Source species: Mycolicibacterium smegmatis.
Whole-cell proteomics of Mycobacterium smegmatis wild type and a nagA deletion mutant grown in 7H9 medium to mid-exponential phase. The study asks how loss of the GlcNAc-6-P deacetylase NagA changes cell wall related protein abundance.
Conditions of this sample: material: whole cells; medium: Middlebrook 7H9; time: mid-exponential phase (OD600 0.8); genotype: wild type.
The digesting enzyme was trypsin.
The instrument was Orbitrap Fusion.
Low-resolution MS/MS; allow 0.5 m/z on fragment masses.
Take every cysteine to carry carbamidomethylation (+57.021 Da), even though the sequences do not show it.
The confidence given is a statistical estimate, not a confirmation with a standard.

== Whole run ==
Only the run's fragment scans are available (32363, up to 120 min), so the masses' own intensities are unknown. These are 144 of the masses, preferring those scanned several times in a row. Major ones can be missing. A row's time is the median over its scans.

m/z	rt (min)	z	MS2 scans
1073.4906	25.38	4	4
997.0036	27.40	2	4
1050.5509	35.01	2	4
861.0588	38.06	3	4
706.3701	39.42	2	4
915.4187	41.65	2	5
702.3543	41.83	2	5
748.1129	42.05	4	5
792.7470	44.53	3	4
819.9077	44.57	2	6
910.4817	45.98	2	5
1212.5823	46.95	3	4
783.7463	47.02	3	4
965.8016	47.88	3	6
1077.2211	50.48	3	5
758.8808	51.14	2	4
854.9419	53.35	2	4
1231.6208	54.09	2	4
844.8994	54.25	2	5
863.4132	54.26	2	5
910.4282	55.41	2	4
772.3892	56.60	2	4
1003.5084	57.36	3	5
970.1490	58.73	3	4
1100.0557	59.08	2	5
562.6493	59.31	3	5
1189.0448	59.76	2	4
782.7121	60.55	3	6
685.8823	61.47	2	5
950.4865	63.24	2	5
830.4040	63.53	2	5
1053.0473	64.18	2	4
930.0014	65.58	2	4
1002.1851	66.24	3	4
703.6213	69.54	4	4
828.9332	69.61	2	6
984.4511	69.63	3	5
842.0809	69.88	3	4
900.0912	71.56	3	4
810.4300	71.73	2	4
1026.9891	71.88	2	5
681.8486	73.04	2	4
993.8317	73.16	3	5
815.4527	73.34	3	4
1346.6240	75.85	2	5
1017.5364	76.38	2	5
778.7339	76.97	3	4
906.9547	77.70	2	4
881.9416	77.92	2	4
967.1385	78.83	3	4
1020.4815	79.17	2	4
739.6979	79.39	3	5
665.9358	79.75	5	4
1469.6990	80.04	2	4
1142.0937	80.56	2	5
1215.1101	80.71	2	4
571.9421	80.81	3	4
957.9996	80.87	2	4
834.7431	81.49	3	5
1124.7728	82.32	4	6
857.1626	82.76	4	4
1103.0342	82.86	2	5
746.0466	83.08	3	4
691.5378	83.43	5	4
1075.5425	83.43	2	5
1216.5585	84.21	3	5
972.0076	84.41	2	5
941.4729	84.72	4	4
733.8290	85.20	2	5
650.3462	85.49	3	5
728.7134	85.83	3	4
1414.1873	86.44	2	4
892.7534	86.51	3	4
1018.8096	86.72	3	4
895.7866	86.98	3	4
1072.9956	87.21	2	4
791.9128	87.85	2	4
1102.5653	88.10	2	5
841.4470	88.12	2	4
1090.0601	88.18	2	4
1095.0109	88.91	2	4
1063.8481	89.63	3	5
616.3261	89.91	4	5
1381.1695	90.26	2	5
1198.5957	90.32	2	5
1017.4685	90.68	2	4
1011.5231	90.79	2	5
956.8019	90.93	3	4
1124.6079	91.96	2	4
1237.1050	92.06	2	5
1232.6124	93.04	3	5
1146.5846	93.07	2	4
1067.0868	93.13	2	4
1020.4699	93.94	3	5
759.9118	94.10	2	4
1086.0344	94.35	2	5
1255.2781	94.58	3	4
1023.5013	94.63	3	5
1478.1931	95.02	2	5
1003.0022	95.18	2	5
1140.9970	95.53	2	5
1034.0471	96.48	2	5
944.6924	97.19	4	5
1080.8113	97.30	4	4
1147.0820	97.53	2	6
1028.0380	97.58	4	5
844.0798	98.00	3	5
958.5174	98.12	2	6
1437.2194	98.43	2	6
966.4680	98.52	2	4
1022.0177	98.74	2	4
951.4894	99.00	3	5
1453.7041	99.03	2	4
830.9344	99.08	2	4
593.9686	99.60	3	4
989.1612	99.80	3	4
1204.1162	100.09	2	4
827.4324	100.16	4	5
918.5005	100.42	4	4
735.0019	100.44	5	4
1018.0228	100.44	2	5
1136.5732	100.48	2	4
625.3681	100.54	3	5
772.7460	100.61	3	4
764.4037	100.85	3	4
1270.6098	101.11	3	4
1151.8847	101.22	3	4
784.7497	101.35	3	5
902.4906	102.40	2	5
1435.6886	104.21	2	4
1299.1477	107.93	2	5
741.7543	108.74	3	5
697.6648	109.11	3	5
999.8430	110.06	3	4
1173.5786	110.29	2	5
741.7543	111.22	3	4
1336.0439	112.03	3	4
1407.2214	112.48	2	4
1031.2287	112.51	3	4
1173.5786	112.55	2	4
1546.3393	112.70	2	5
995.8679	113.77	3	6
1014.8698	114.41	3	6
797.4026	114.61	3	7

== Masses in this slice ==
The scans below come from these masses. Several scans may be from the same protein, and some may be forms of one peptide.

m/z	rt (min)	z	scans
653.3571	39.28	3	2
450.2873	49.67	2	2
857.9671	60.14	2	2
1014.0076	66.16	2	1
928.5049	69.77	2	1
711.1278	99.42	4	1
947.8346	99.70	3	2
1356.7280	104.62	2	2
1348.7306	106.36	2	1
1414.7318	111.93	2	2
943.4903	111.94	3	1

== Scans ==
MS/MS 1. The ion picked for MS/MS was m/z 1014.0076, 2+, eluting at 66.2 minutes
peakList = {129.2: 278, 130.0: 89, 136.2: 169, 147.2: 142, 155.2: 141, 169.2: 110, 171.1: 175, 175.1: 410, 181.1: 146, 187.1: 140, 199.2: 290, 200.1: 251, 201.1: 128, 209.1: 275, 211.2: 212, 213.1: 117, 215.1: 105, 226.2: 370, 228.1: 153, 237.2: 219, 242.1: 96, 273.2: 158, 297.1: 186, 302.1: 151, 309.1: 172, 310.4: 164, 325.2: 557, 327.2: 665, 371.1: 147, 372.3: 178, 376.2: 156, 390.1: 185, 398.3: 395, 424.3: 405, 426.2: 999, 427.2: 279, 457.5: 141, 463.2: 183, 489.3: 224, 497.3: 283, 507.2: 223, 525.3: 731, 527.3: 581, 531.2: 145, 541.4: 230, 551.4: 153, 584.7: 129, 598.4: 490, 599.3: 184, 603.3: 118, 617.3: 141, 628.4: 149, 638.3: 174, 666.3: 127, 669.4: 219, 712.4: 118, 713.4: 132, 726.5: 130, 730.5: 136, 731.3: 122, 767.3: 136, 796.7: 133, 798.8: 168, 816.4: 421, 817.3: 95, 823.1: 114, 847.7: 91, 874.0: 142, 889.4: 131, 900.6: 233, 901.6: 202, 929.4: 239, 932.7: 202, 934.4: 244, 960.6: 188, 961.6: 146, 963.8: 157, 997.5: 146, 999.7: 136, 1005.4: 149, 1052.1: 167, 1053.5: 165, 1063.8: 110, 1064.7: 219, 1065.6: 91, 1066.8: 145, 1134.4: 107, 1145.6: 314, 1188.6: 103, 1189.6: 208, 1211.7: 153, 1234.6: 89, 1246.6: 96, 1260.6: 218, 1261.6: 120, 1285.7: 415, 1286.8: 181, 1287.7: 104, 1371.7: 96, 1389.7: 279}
Possible identities:
  TPQVVIEDSEIFAAHEGGK (0.99)
Fragment assignments: y1-H2O (129.2) | y1 (147.2) | a2 (171.1) | b2-H2O (181.1) | y2-NH3 (187.1) | b2 (199.2) | b3-H2O (309.1) | b3 (327.2) | y4 (390.1) | a4 (398.3) | b4 (426.2) | b4 iso1 (427.2) | a5 (497.3) | b5-H2O (507.2) | b5 (525.3) | y5 (527.3) | y6 (598.4) | y6 iso1 (599.3) | b6 (638.3) | y7 (669.4) | y8 (816.4) | y8 iso1 (817.3) | y9 (929.4) | y11 (1145.6) | b11 (1211.7) | y12 (1260.6) | y12 iso1 (1261.6) | y13 (1389.7)

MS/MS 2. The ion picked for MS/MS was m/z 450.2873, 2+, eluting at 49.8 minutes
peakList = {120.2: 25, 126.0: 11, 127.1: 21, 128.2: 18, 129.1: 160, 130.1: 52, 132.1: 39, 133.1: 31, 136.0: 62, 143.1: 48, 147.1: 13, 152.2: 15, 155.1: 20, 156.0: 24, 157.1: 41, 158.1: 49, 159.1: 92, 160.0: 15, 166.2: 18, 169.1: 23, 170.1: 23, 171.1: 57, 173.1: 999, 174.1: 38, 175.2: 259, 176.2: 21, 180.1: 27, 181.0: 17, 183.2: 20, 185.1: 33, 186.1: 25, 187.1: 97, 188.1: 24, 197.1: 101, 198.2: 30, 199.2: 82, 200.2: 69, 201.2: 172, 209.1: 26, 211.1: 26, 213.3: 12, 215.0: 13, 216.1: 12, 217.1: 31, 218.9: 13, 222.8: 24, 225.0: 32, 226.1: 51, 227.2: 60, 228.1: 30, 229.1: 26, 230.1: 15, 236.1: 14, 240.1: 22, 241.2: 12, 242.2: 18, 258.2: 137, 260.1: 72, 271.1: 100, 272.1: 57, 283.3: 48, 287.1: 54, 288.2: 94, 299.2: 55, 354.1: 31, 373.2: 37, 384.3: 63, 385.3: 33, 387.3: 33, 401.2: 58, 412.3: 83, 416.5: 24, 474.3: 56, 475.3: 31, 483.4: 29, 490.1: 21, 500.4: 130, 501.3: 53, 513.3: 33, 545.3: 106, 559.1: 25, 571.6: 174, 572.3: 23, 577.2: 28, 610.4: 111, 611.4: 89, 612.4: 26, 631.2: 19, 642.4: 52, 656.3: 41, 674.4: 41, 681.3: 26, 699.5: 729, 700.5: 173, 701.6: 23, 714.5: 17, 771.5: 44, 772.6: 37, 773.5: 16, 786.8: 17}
Possible identities:
  SLGAAVLIR (0.99)
Fragment assignments: y1-NH3 (158.1) | a2 (173.1) | y1 (175.2) | b2-H2O (183.2) | b2 (201.2) | b3-H2O (240.1) | b3 (258.2) | y2-NH3 (271.1) | y2 (288.2) | y3-NH3 (384.3) | y3 (401.2) | y4-NH3 (483.4) | y4 (500.4) | y4 iso1 (501.3) | y5 (571.6) | y6 (642.4) | y7 (699.5) | y7 iso1 (700.5)

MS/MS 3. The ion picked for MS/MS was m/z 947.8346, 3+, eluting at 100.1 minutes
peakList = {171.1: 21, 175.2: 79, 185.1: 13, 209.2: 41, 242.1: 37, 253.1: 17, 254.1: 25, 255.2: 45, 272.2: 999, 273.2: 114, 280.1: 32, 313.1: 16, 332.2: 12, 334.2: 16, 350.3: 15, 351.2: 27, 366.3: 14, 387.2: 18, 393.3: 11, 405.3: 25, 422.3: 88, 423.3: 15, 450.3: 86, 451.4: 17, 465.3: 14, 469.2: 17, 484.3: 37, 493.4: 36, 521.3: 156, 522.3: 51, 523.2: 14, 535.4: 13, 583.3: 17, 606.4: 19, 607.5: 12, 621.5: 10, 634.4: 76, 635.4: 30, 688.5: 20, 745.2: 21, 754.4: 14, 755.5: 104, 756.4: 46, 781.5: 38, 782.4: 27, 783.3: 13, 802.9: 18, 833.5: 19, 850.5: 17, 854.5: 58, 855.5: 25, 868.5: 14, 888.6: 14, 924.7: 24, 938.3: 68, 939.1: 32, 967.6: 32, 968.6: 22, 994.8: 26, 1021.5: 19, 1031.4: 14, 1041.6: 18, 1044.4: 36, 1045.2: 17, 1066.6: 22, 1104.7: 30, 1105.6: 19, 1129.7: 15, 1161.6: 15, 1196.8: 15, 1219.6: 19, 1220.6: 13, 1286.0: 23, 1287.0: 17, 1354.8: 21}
Possible identities:
  VAAAHAIFSVVGDDLGVDHIVPSALDPR (0.99)
Fragment assignments: b2 (171.1) | y1 (175.2) | b3 (242.1) | y2-NH3 (255.2) | y2 (272.2) | a5 (422.3) | b5 (450.3) | b5 iso1 (451.4) | a6 (493.4) | b6 (521.3) | b6 iso1 (522.3) | b7 (634.4) | b7 iso1 (635.4) | y14 2+ (745.2) | y7 (755.5) | y7 iso1 (756.4) | b8 (781.5) | y8 (854.5) | y8 iso1 (855.5) | b20 2+ (994.8) | b11 (1066.6)

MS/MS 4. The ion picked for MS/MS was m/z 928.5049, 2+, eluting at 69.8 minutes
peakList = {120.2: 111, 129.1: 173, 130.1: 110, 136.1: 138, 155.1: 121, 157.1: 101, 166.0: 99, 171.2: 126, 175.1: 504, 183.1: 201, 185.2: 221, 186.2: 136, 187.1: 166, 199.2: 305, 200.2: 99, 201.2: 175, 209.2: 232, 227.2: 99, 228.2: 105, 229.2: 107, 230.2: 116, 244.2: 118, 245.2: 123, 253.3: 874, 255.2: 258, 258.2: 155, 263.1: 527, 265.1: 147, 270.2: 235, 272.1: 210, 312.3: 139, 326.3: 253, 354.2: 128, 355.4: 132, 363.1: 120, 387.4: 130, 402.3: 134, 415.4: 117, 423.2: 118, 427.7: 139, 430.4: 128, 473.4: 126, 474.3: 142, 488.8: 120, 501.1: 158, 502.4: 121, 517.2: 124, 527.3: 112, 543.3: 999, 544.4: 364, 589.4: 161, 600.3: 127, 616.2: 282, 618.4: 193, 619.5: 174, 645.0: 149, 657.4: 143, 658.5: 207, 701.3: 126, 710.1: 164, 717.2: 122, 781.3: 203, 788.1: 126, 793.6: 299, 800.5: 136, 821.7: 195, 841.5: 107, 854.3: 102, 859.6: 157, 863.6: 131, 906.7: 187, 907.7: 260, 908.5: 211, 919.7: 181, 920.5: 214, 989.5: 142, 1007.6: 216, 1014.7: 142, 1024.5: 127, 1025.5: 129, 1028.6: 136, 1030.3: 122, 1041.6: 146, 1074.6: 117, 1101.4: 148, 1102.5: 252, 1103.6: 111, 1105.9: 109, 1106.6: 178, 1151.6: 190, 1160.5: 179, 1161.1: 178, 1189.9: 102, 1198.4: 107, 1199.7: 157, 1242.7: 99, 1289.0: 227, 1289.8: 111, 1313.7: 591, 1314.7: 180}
Possible identities:
  LRPTFGAVNLEDISAPR (0.90)
Fragment assignments: immonium F (120.2) | y1 (175.1) | b2-NH3 (253.3) | y2-NH3 (255.2) | b2 (270.2) | y2 (272.1) | y5 (543.3) | y5 iso1 (544.4) | y6 (658.5) | p-H2O 2+ (919.7) | b12 (1313.7) | b12 iso1 (1314.7)

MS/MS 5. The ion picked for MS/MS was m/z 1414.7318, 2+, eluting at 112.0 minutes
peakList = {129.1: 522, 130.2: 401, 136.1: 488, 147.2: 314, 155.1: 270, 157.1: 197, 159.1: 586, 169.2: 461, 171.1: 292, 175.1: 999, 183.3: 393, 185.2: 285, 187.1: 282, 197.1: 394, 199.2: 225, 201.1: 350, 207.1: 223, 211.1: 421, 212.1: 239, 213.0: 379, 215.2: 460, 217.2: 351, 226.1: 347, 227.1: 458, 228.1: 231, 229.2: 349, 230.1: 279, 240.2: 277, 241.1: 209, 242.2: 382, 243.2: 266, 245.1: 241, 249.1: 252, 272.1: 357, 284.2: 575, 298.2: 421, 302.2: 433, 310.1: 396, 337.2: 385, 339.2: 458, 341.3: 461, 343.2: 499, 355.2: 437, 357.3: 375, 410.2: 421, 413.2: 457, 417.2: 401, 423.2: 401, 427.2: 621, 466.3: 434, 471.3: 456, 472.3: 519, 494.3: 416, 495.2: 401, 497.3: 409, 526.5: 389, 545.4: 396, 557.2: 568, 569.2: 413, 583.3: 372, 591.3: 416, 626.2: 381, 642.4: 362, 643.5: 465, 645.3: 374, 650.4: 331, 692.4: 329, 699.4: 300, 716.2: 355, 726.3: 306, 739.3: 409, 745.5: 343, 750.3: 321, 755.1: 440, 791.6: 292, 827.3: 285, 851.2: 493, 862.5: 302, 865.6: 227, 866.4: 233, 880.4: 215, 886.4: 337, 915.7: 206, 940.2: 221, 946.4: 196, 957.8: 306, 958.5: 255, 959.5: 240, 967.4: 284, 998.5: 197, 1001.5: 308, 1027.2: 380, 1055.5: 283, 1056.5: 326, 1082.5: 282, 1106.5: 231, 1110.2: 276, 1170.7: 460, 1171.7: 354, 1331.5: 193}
Possible identities:
  TFGGLDSIPLVLDTNDPDEIVETLVR (0.90)
Fragment assignments: y1-H2O (157.1) | y1 (175.1) | b2 (249.1) | b6 (591.3) | y6-NH3 (699.4) | y6 (716.2) | b8 (791.6) | y8 (958.5) | b10 (1001.5) | y9-H2O (1055.5) | b11-H2O (1082.5) | y10 (1170.7) | y10 iso1 (1171.7)

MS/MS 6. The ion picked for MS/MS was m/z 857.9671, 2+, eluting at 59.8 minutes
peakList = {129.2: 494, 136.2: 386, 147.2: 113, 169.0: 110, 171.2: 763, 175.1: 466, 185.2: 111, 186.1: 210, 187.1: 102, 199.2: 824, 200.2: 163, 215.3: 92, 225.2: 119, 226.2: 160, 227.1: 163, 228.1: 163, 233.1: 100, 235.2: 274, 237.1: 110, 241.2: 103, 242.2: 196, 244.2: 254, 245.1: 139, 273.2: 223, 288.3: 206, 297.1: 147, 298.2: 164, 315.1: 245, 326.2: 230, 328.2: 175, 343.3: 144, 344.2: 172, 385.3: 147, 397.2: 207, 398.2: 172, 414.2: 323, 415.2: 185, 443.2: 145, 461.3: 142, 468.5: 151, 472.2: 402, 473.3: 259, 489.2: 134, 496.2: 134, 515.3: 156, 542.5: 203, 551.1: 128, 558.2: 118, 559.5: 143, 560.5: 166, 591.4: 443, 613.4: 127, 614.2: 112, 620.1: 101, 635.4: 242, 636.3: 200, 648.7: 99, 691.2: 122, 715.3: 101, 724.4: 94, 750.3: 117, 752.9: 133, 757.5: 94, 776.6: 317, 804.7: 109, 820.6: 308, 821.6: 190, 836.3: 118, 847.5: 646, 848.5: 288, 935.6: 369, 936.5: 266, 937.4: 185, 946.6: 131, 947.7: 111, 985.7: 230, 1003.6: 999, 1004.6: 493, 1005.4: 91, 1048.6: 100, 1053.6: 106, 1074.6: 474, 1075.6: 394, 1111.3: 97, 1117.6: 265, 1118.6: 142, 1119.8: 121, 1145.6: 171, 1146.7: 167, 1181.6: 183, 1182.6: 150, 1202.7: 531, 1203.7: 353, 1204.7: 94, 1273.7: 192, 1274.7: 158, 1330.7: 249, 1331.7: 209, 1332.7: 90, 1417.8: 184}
Possible identities:
  VVVSGAGAAGVACTNILR (0.99)
Fragment assignments: a2 (171.2) | y1 (175.1) | b2 (199.2) | y2 (288.3) | b3 (298.2) | b4 (385.3) | y4 (515.3) | a7 (542.5) | a8 (613.4) | y6 (776.6) | y7 (847.5) | y7 iso1 (848.5) | y8 (946.6) | y9 (1003.6) | y9 iso1 (1004.6) | y10 (1074.6) | y10 iso1 (1075.6) | y11 (1145.6) | y12 (1202.7) | y12 iso1 (1203.7) | y13 (1273.7) | y13 iso1 (1274.7) | y14 (1330.7) | y14 iso1 (1331.7) | y15 (1417.8)

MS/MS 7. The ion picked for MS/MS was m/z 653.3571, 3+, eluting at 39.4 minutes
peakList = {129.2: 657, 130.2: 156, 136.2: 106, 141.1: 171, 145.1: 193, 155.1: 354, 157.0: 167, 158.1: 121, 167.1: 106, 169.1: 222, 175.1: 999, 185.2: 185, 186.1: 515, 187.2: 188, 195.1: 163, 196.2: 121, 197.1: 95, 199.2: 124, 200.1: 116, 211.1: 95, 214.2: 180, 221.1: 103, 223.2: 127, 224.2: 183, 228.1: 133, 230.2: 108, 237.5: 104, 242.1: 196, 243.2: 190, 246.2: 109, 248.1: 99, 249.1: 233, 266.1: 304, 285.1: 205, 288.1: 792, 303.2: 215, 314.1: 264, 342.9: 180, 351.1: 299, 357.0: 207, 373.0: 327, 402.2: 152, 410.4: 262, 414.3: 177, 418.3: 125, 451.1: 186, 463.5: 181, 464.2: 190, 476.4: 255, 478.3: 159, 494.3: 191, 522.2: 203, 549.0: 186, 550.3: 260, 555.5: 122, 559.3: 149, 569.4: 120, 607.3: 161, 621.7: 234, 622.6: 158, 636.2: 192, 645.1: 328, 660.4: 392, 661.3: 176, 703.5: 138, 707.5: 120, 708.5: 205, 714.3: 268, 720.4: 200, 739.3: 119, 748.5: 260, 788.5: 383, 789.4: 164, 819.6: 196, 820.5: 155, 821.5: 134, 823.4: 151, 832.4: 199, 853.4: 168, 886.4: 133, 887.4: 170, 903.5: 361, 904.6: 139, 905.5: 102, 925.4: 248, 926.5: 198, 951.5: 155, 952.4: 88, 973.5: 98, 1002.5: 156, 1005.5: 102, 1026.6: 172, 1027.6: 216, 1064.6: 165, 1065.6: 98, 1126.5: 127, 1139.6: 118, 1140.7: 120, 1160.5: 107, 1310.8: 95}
Possible identities:
  HQGQVVAVLTHQTALAER (0.99)
Fragment assignments: y1 (175.1) | b2-H2O (248.1) | b2-NH3 (249.1) | b2 (266.1) | b8 2+ (410.4) | b5 (550.3) | y5 (559.3) | y6 (660.4) | y6 iso1 (661.3) | b7 (720.4) | y7 (788.5) | y7 iso1 (789.4) | y8 (925.4) | y9 (1026.6) | y10 (1139.6)

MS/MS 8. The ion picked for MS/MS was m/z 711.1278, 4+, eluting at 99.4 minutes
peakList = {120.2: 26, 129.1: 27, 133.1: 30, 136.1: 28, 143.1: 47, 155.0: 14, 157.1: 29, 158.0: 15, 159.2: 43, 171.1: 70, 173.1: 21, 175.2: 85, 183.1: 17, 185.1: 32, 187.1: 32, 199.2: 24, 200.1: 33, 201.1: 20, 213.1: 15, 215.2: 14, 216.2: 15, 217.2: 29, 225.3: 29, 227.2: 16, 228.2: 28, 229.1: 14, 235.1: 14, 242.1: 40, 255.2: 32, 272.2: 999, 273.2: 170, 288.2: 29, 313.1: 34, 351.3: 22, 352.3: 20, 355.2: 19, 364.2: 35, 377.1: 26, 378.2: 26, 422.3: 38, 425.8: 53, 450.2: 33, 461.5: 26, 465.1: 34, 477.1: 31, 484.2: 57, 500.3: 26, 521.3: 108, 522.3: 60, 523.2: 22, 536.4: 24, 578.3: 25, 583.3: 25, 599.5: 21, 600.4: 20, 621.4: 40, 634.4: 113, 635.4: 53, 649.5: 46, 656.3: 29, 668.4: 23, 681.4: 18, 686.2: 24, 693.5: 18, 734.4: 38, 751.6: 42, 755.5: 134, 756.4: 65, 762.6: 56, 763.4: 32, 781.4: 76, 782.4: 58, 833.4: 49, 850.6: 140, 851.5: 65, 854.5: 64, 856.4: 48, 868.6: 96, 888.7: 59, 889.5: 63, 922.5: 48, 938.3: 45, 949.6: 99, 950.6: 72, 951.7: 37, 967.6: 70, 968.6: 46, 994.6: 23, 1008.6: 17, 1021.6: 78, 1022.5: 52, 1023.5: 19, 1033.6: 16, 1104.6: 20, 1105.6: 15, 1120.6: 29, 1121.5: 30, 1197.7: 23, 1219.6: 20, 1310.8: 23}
Same neutral mass as scan 3, at another charge. Shared peaks include that scan's b6, b7, b8, b20 2+, y1, y2, y7 and y8.
Possible identities:
  VAAAHAIFSVVGDDLGVDHIVPSALDPR (0.98)
Fragment assignments: immonium F (120.2) | a2 (143.1) | b2 (171.1) | y1 (175.2) | b3 (242.1) | y2-NH3 (255.2) | y2 (272.2) | b4 (313.1) | b5 (450.2) | y4 (500.3) | b6 (521.3) | b7 (634.4) | b7 iso1 (635.4) | y7 (755.5) | y7 iso1 (756.4) | b16 2+ (762.6) | b8 (781.4) | b9-H2O (850.6) | b9-H2O iso1 (851.5) | y8 (854.5) | b9 (868.6) | b10-H2O or y9-H2O (949.6) | b20 2+ (994.6) | y10 (1104.6) | y10 iso1 (1105.6)

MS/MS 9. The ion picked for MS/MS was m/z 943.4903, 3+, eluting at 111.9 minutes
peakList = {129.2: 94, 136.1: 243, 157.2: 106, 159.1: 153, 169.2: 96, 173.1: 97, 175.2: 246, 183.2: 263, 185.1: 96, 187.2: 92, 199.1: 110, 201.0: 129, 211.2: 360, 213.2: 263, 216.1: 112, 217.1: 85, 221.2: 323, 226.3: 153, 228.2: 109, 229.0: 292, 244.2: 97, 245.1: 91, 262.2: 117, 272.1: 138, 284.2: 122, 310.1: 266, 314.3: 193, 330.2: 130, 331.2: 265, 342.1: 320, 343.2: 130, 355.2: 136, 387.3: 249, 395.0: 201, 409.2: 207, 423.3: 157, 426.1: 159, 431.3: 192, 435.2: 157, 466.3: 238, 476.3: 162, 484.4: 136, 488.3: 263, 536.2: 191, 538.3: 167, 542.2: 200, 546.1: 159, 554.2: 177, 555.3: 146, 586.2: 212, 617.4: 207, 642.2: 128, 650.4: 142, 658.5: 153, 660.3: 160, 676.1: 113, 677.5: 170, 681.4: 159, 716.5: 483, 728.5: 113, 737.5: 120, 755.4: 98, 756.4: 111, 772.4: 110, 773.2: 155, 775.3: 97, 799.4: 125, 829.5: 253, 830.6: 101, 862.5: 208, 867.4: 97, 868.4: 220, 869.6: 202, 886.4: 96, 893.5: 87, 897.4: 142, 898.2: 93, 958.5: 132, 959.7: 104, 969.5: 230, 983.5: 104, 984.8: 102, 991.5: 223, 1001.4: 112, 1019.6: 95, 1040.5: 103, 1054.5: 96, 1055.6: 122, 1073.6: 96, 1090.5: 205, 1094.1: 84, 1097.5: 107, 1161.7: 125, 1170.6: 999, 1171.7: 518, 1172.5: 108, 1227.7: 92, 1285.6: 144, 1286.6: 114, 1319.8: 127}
Same neutral mass as scan 5, in a different charge state and at about the same time. The peaks in common include that scan's y1, y6, y8 and y10.
Possible identities:
  TFGGLDSIPLVLDTNDPDEIVETLVR (0.99)
Fragment assignments: y1-H2O (157.2) | y1 (175.2) | a2 (221.2) | y3 (387.3) | b5 (476.3) | y4 (488.3) | y5 (617.4) | a7 (650.4) | y6 (716.5) | b15 2+ (772.4) | y7 (829.5) | y7 iso1 (830.6) | y8 (958.5) | b10-H2O (983.5) | y18 2+ (1019.6) | y9-H2O (1055.6) | y9 (1073.6) | y10 (1170.6) | y10 iso1 (1171.7) | y11 (1285.6) | y11 iso1 (1286.6)

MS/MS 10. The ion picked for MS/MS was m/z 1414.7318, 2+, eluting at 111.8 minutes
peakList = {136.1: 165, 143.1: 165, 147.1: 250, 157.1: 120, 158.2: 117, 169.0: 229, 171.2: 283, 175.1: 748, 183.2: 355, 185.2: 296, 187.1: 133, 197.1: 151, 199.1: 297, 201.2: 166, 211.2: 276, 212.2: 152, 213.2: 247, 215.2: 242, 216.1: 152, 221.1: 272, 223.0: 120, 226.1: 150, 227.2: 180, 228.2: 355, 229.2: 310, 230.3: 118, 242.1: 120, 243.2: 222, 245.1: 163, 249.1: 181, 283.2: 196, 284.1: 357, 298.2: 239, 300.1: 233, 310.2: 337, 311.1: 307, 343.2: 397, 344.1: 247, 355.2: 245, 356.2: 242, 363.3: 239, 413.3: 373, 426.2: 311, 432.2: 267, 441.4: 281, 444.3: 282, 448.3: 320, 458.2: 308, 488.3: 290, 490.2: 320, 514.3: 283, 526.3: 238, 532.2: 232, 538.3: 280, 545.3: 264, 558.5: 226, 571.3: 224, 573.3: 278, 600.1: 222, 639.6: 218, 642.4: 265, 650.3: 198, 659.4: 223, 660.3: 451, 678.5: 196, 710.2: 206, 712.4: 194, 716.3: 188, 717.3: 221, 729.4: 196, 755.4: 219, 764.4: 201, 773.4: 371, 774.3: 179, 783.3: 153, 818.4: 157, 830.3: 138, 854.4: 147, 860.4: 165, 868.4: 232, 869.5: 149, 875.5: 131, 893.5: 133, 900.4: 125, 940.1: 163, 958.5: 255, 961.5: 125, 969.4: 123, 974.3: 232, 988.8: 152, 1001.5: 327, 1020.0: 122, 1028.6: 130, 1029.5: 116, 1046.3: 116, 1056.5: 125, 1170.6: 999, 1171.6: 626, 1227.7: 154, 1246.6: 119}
The same precursor as scan 5 and at about the same time. The peaks in common include scan 5's b2, b10, y1, y6, y8 and y10.
Possible identities:
  TFGGLDSIPLVLDTNDPDEIVETLVR (0.90)
Fragment assignments: y1-H2O (157.1) | y1 (175.1) | a2 (221.1) | b2 (249.1) | b4 (363.3) | a5 (448.3) | b5-H2O (458.2) | y4 (488.3) | b6-H2O (573.3) | a7 (650.3) | b7-H2O (660.3) | b7 (678.5) | y6 (716.3) | b8-H2O (773.4) | b8-H2O iso1 (774.3) | a9 (860.4) | y8 (958.5) | b10 (1001.5) | y9-NH3 (1056.5) | y10 (1170.6) | y10 iso1 (1171.6)

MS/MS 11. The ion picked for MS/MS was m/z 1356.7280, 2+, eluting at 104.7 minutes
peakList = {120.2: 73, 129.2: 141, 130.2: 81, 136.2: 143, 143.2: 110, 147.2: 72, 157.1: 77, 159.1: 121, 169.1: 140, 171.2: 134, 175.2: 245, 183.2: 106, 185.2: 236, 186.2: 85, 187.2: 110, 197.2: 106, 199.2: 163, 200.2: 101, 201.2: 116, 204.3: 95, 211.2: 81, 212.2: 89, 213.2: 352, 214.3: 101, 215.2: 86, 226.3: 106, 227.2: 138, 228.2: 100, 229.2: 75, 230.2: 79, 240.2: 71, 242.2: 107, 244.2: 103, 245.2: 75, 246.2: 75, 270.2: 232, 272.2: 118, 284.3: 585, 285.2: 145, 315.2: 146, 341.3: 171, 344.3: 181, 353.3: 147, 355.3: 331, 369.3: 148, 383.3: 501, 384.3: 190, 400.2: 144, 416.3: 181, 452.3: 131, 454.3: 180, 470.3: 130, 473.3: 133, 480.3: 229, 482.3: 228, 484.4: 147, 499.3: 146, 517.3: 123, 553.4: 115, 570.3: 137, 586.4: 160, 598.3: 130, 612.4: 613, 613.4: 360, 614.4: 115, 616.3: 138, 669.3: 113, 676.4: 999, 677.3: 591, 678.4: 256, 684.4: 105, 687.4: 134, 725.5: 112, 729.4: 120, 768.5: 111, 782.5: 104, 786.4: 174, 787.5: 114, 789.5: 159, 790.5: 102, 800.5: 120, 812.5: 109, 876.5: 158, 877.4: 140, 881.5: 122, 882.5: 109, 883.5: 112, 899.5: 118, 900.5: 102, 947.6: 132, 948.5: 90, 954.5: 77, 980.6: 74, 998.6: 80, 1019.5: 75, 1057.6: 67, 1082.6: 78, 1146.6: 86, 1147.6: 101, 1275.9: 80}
Possible identities:
  LVAVVSDGSAVLGLGDIGAAASLPVM[Oxidation]EGK (0.99)
Fragment assignments: y1 (147.2) | a2 (185.2) | y2-NH3 (187.2) | y2 (204.3) | b2 (213.2) | b3 (284.3) | y3-H2O (315.2) | a4 (355.3) | b4 (383.3) | y4 (480.3) | b5 (482.3) | y6 (676.4) | b7 (684.4) | y7 (789.5) | y7 iso1 (790.5) | a9 (800.5) | y8 (876.5) | b10-H2O (881.5) | b10 (899.5) | y9 (947.6) | y9 iso1 (948.5) | b11-H2O (980.6) | b11 (998.6) | y12 (1146.6)

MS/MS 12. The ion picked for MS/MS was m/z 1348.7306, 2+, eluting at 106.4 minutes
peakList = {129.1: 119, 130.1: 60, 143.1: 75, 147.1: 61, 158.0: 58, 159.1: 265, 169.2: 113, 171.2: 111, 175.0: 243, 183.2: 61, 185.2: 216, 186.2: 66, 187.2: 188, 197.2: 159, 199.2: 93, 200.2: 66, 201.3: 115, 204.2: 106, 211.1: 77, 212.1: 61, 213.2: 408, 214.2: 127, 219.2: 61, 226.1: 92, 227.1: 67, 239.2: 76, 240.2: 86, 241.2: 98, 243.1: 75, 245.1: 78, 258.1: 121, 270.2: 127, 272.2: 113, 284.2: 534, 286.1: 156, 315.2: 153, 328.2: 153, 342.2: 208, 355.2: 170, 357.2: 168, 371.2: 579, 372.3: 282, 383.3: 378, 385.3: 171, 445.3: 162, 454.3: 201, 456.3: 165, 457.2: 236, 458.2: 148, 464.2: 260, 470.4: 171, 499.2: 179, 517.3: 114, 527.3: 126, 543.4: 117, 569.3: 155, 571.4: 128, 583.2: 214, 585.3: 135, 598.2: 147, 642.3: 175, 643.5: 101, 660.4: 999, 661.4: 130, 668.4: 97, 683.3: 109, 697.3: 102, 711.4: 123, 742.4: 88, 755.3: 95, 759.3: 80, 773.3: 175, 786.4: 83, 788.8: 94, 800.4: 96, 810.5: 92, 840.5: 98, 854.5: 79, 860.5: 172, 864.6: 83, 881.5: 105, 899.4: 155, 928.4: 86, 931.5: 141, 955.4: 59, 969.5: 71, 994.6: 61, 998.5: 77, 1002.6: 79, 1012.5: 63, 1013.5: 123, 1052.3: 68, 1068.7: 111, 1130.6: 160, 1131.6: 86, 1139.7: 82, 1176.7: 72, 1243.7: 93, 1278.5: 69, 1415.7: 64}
Against scan 11, the neutral mass is about 15.99 Da lighter. Recurring here: that scan's b2, b3, b4, b10, b11, y1 and y2. Shifted by that mass: scan 11's y4 to 464.2, y6 to 660.4, y7 to 773.3, y8 to 860.5, y9 to 931.5.
Possible identities:
  LVAVVSDGSAVLGLGDIGAAASLPVMEGK (0.99)
Fragment assignments: y1-H2O (129.1) | y1 (147.1) | a2 (185.2) | y2 (204.2) | b2 (213.2) | b3 (284.2) | y3-H2O (315.2) | a4 (355.2) | b4 (383.3) | a5 (454.3) | y4 (464.2) | b6 (569.3) | y6-H2O (642.3) | y6 (660.4) | y6 iso1 (661.4) | y7 (773.3) | a9 (800.4) | b9-H2O (810.5) | y8 (860.5) | b10-H2O (881.5) | b10 (899.4) | y9 (931.5) | b11 (998.5) | y10 (1002.6) | y12 (1130.6) | y12 iso1 (1131.6) | y13 (1243.7) | y15 (1415.7)

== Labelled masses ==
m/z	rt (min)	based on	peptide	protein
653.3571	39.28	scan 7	HQGQVVAVLTHQTALAER	pdtaS
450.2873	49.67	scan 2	SLGAAVLIR	pdtaS
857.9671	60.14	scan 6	VVVSGAGAAGVACTNILR	Malate dehydrogenase (Oxaloacetate decarboxylating) (I7G6R7)
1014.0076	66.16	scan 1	TPQVVIEDSEIFAAHEGGK	Malate dehydrogenase (Oxaloacetate decarboxylating) (I7G6R7)
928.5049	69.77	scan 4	LRPTFGAVNLEDISAPR	Malate dehydrogenase (Oxaloacetate decarboxylating) (I7G6R7)
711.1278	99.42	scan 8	VAAAHAIFSVVGDDLGVDHIVPSALDPR	Malate dehydrogenase (Oxaloacetate decarboxylating) (I7G6R7)
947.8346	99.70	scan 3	VAAAHAIFSVVGDDLGVDHIVPSALDPR	Malate dehydrogenase (Oxaloacetate decarboxylating) (I7G6R7)
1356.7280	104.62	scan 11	LVAVVSDGSAVLGLGDIGAAASLPVM[Oxidation]EGK	Malate dehydrogenase (Oxaloacetate decarboxylating) (I7G6R7)
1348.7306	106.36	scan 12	LVAVVSDGSAVLGLGDIGAAASLPVMEGK	Malate dehydrogenase (Oxaloacetate decarboxylating) (I7G6R7)
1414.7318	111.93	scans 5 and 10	TFGGLDSIPLVLDTNDPDEIVETLVR	Malate dehydrogenase (Oxaloacetate decarboxylating) (I7G6R7)
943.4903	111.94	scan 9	TFGGLDSIPLVLDTNDPDEIVETLVR	Malate dehydrogenase (Oxaloacetate decarboxylating) (I7G6R7)

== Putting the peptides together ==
- Scans 1, 3, 4, 5, 6, 8, 9, 10, 11 and 12: 6 peptides of Malate dehydrogenase (Oxaloacetate decarboxylating) (MSMEI_4928, I7G6R7). These scans cover residues 7-25, 71-99, 105-147, 195-212 and 347-374 of its 389 residues.
- Scans 2 and 7: 2 peptides of Sensor histidine kinase PdtaS (pdtaS, A0QTP6). These scans cover residues 118-135 and 269-277 of its 499 residues.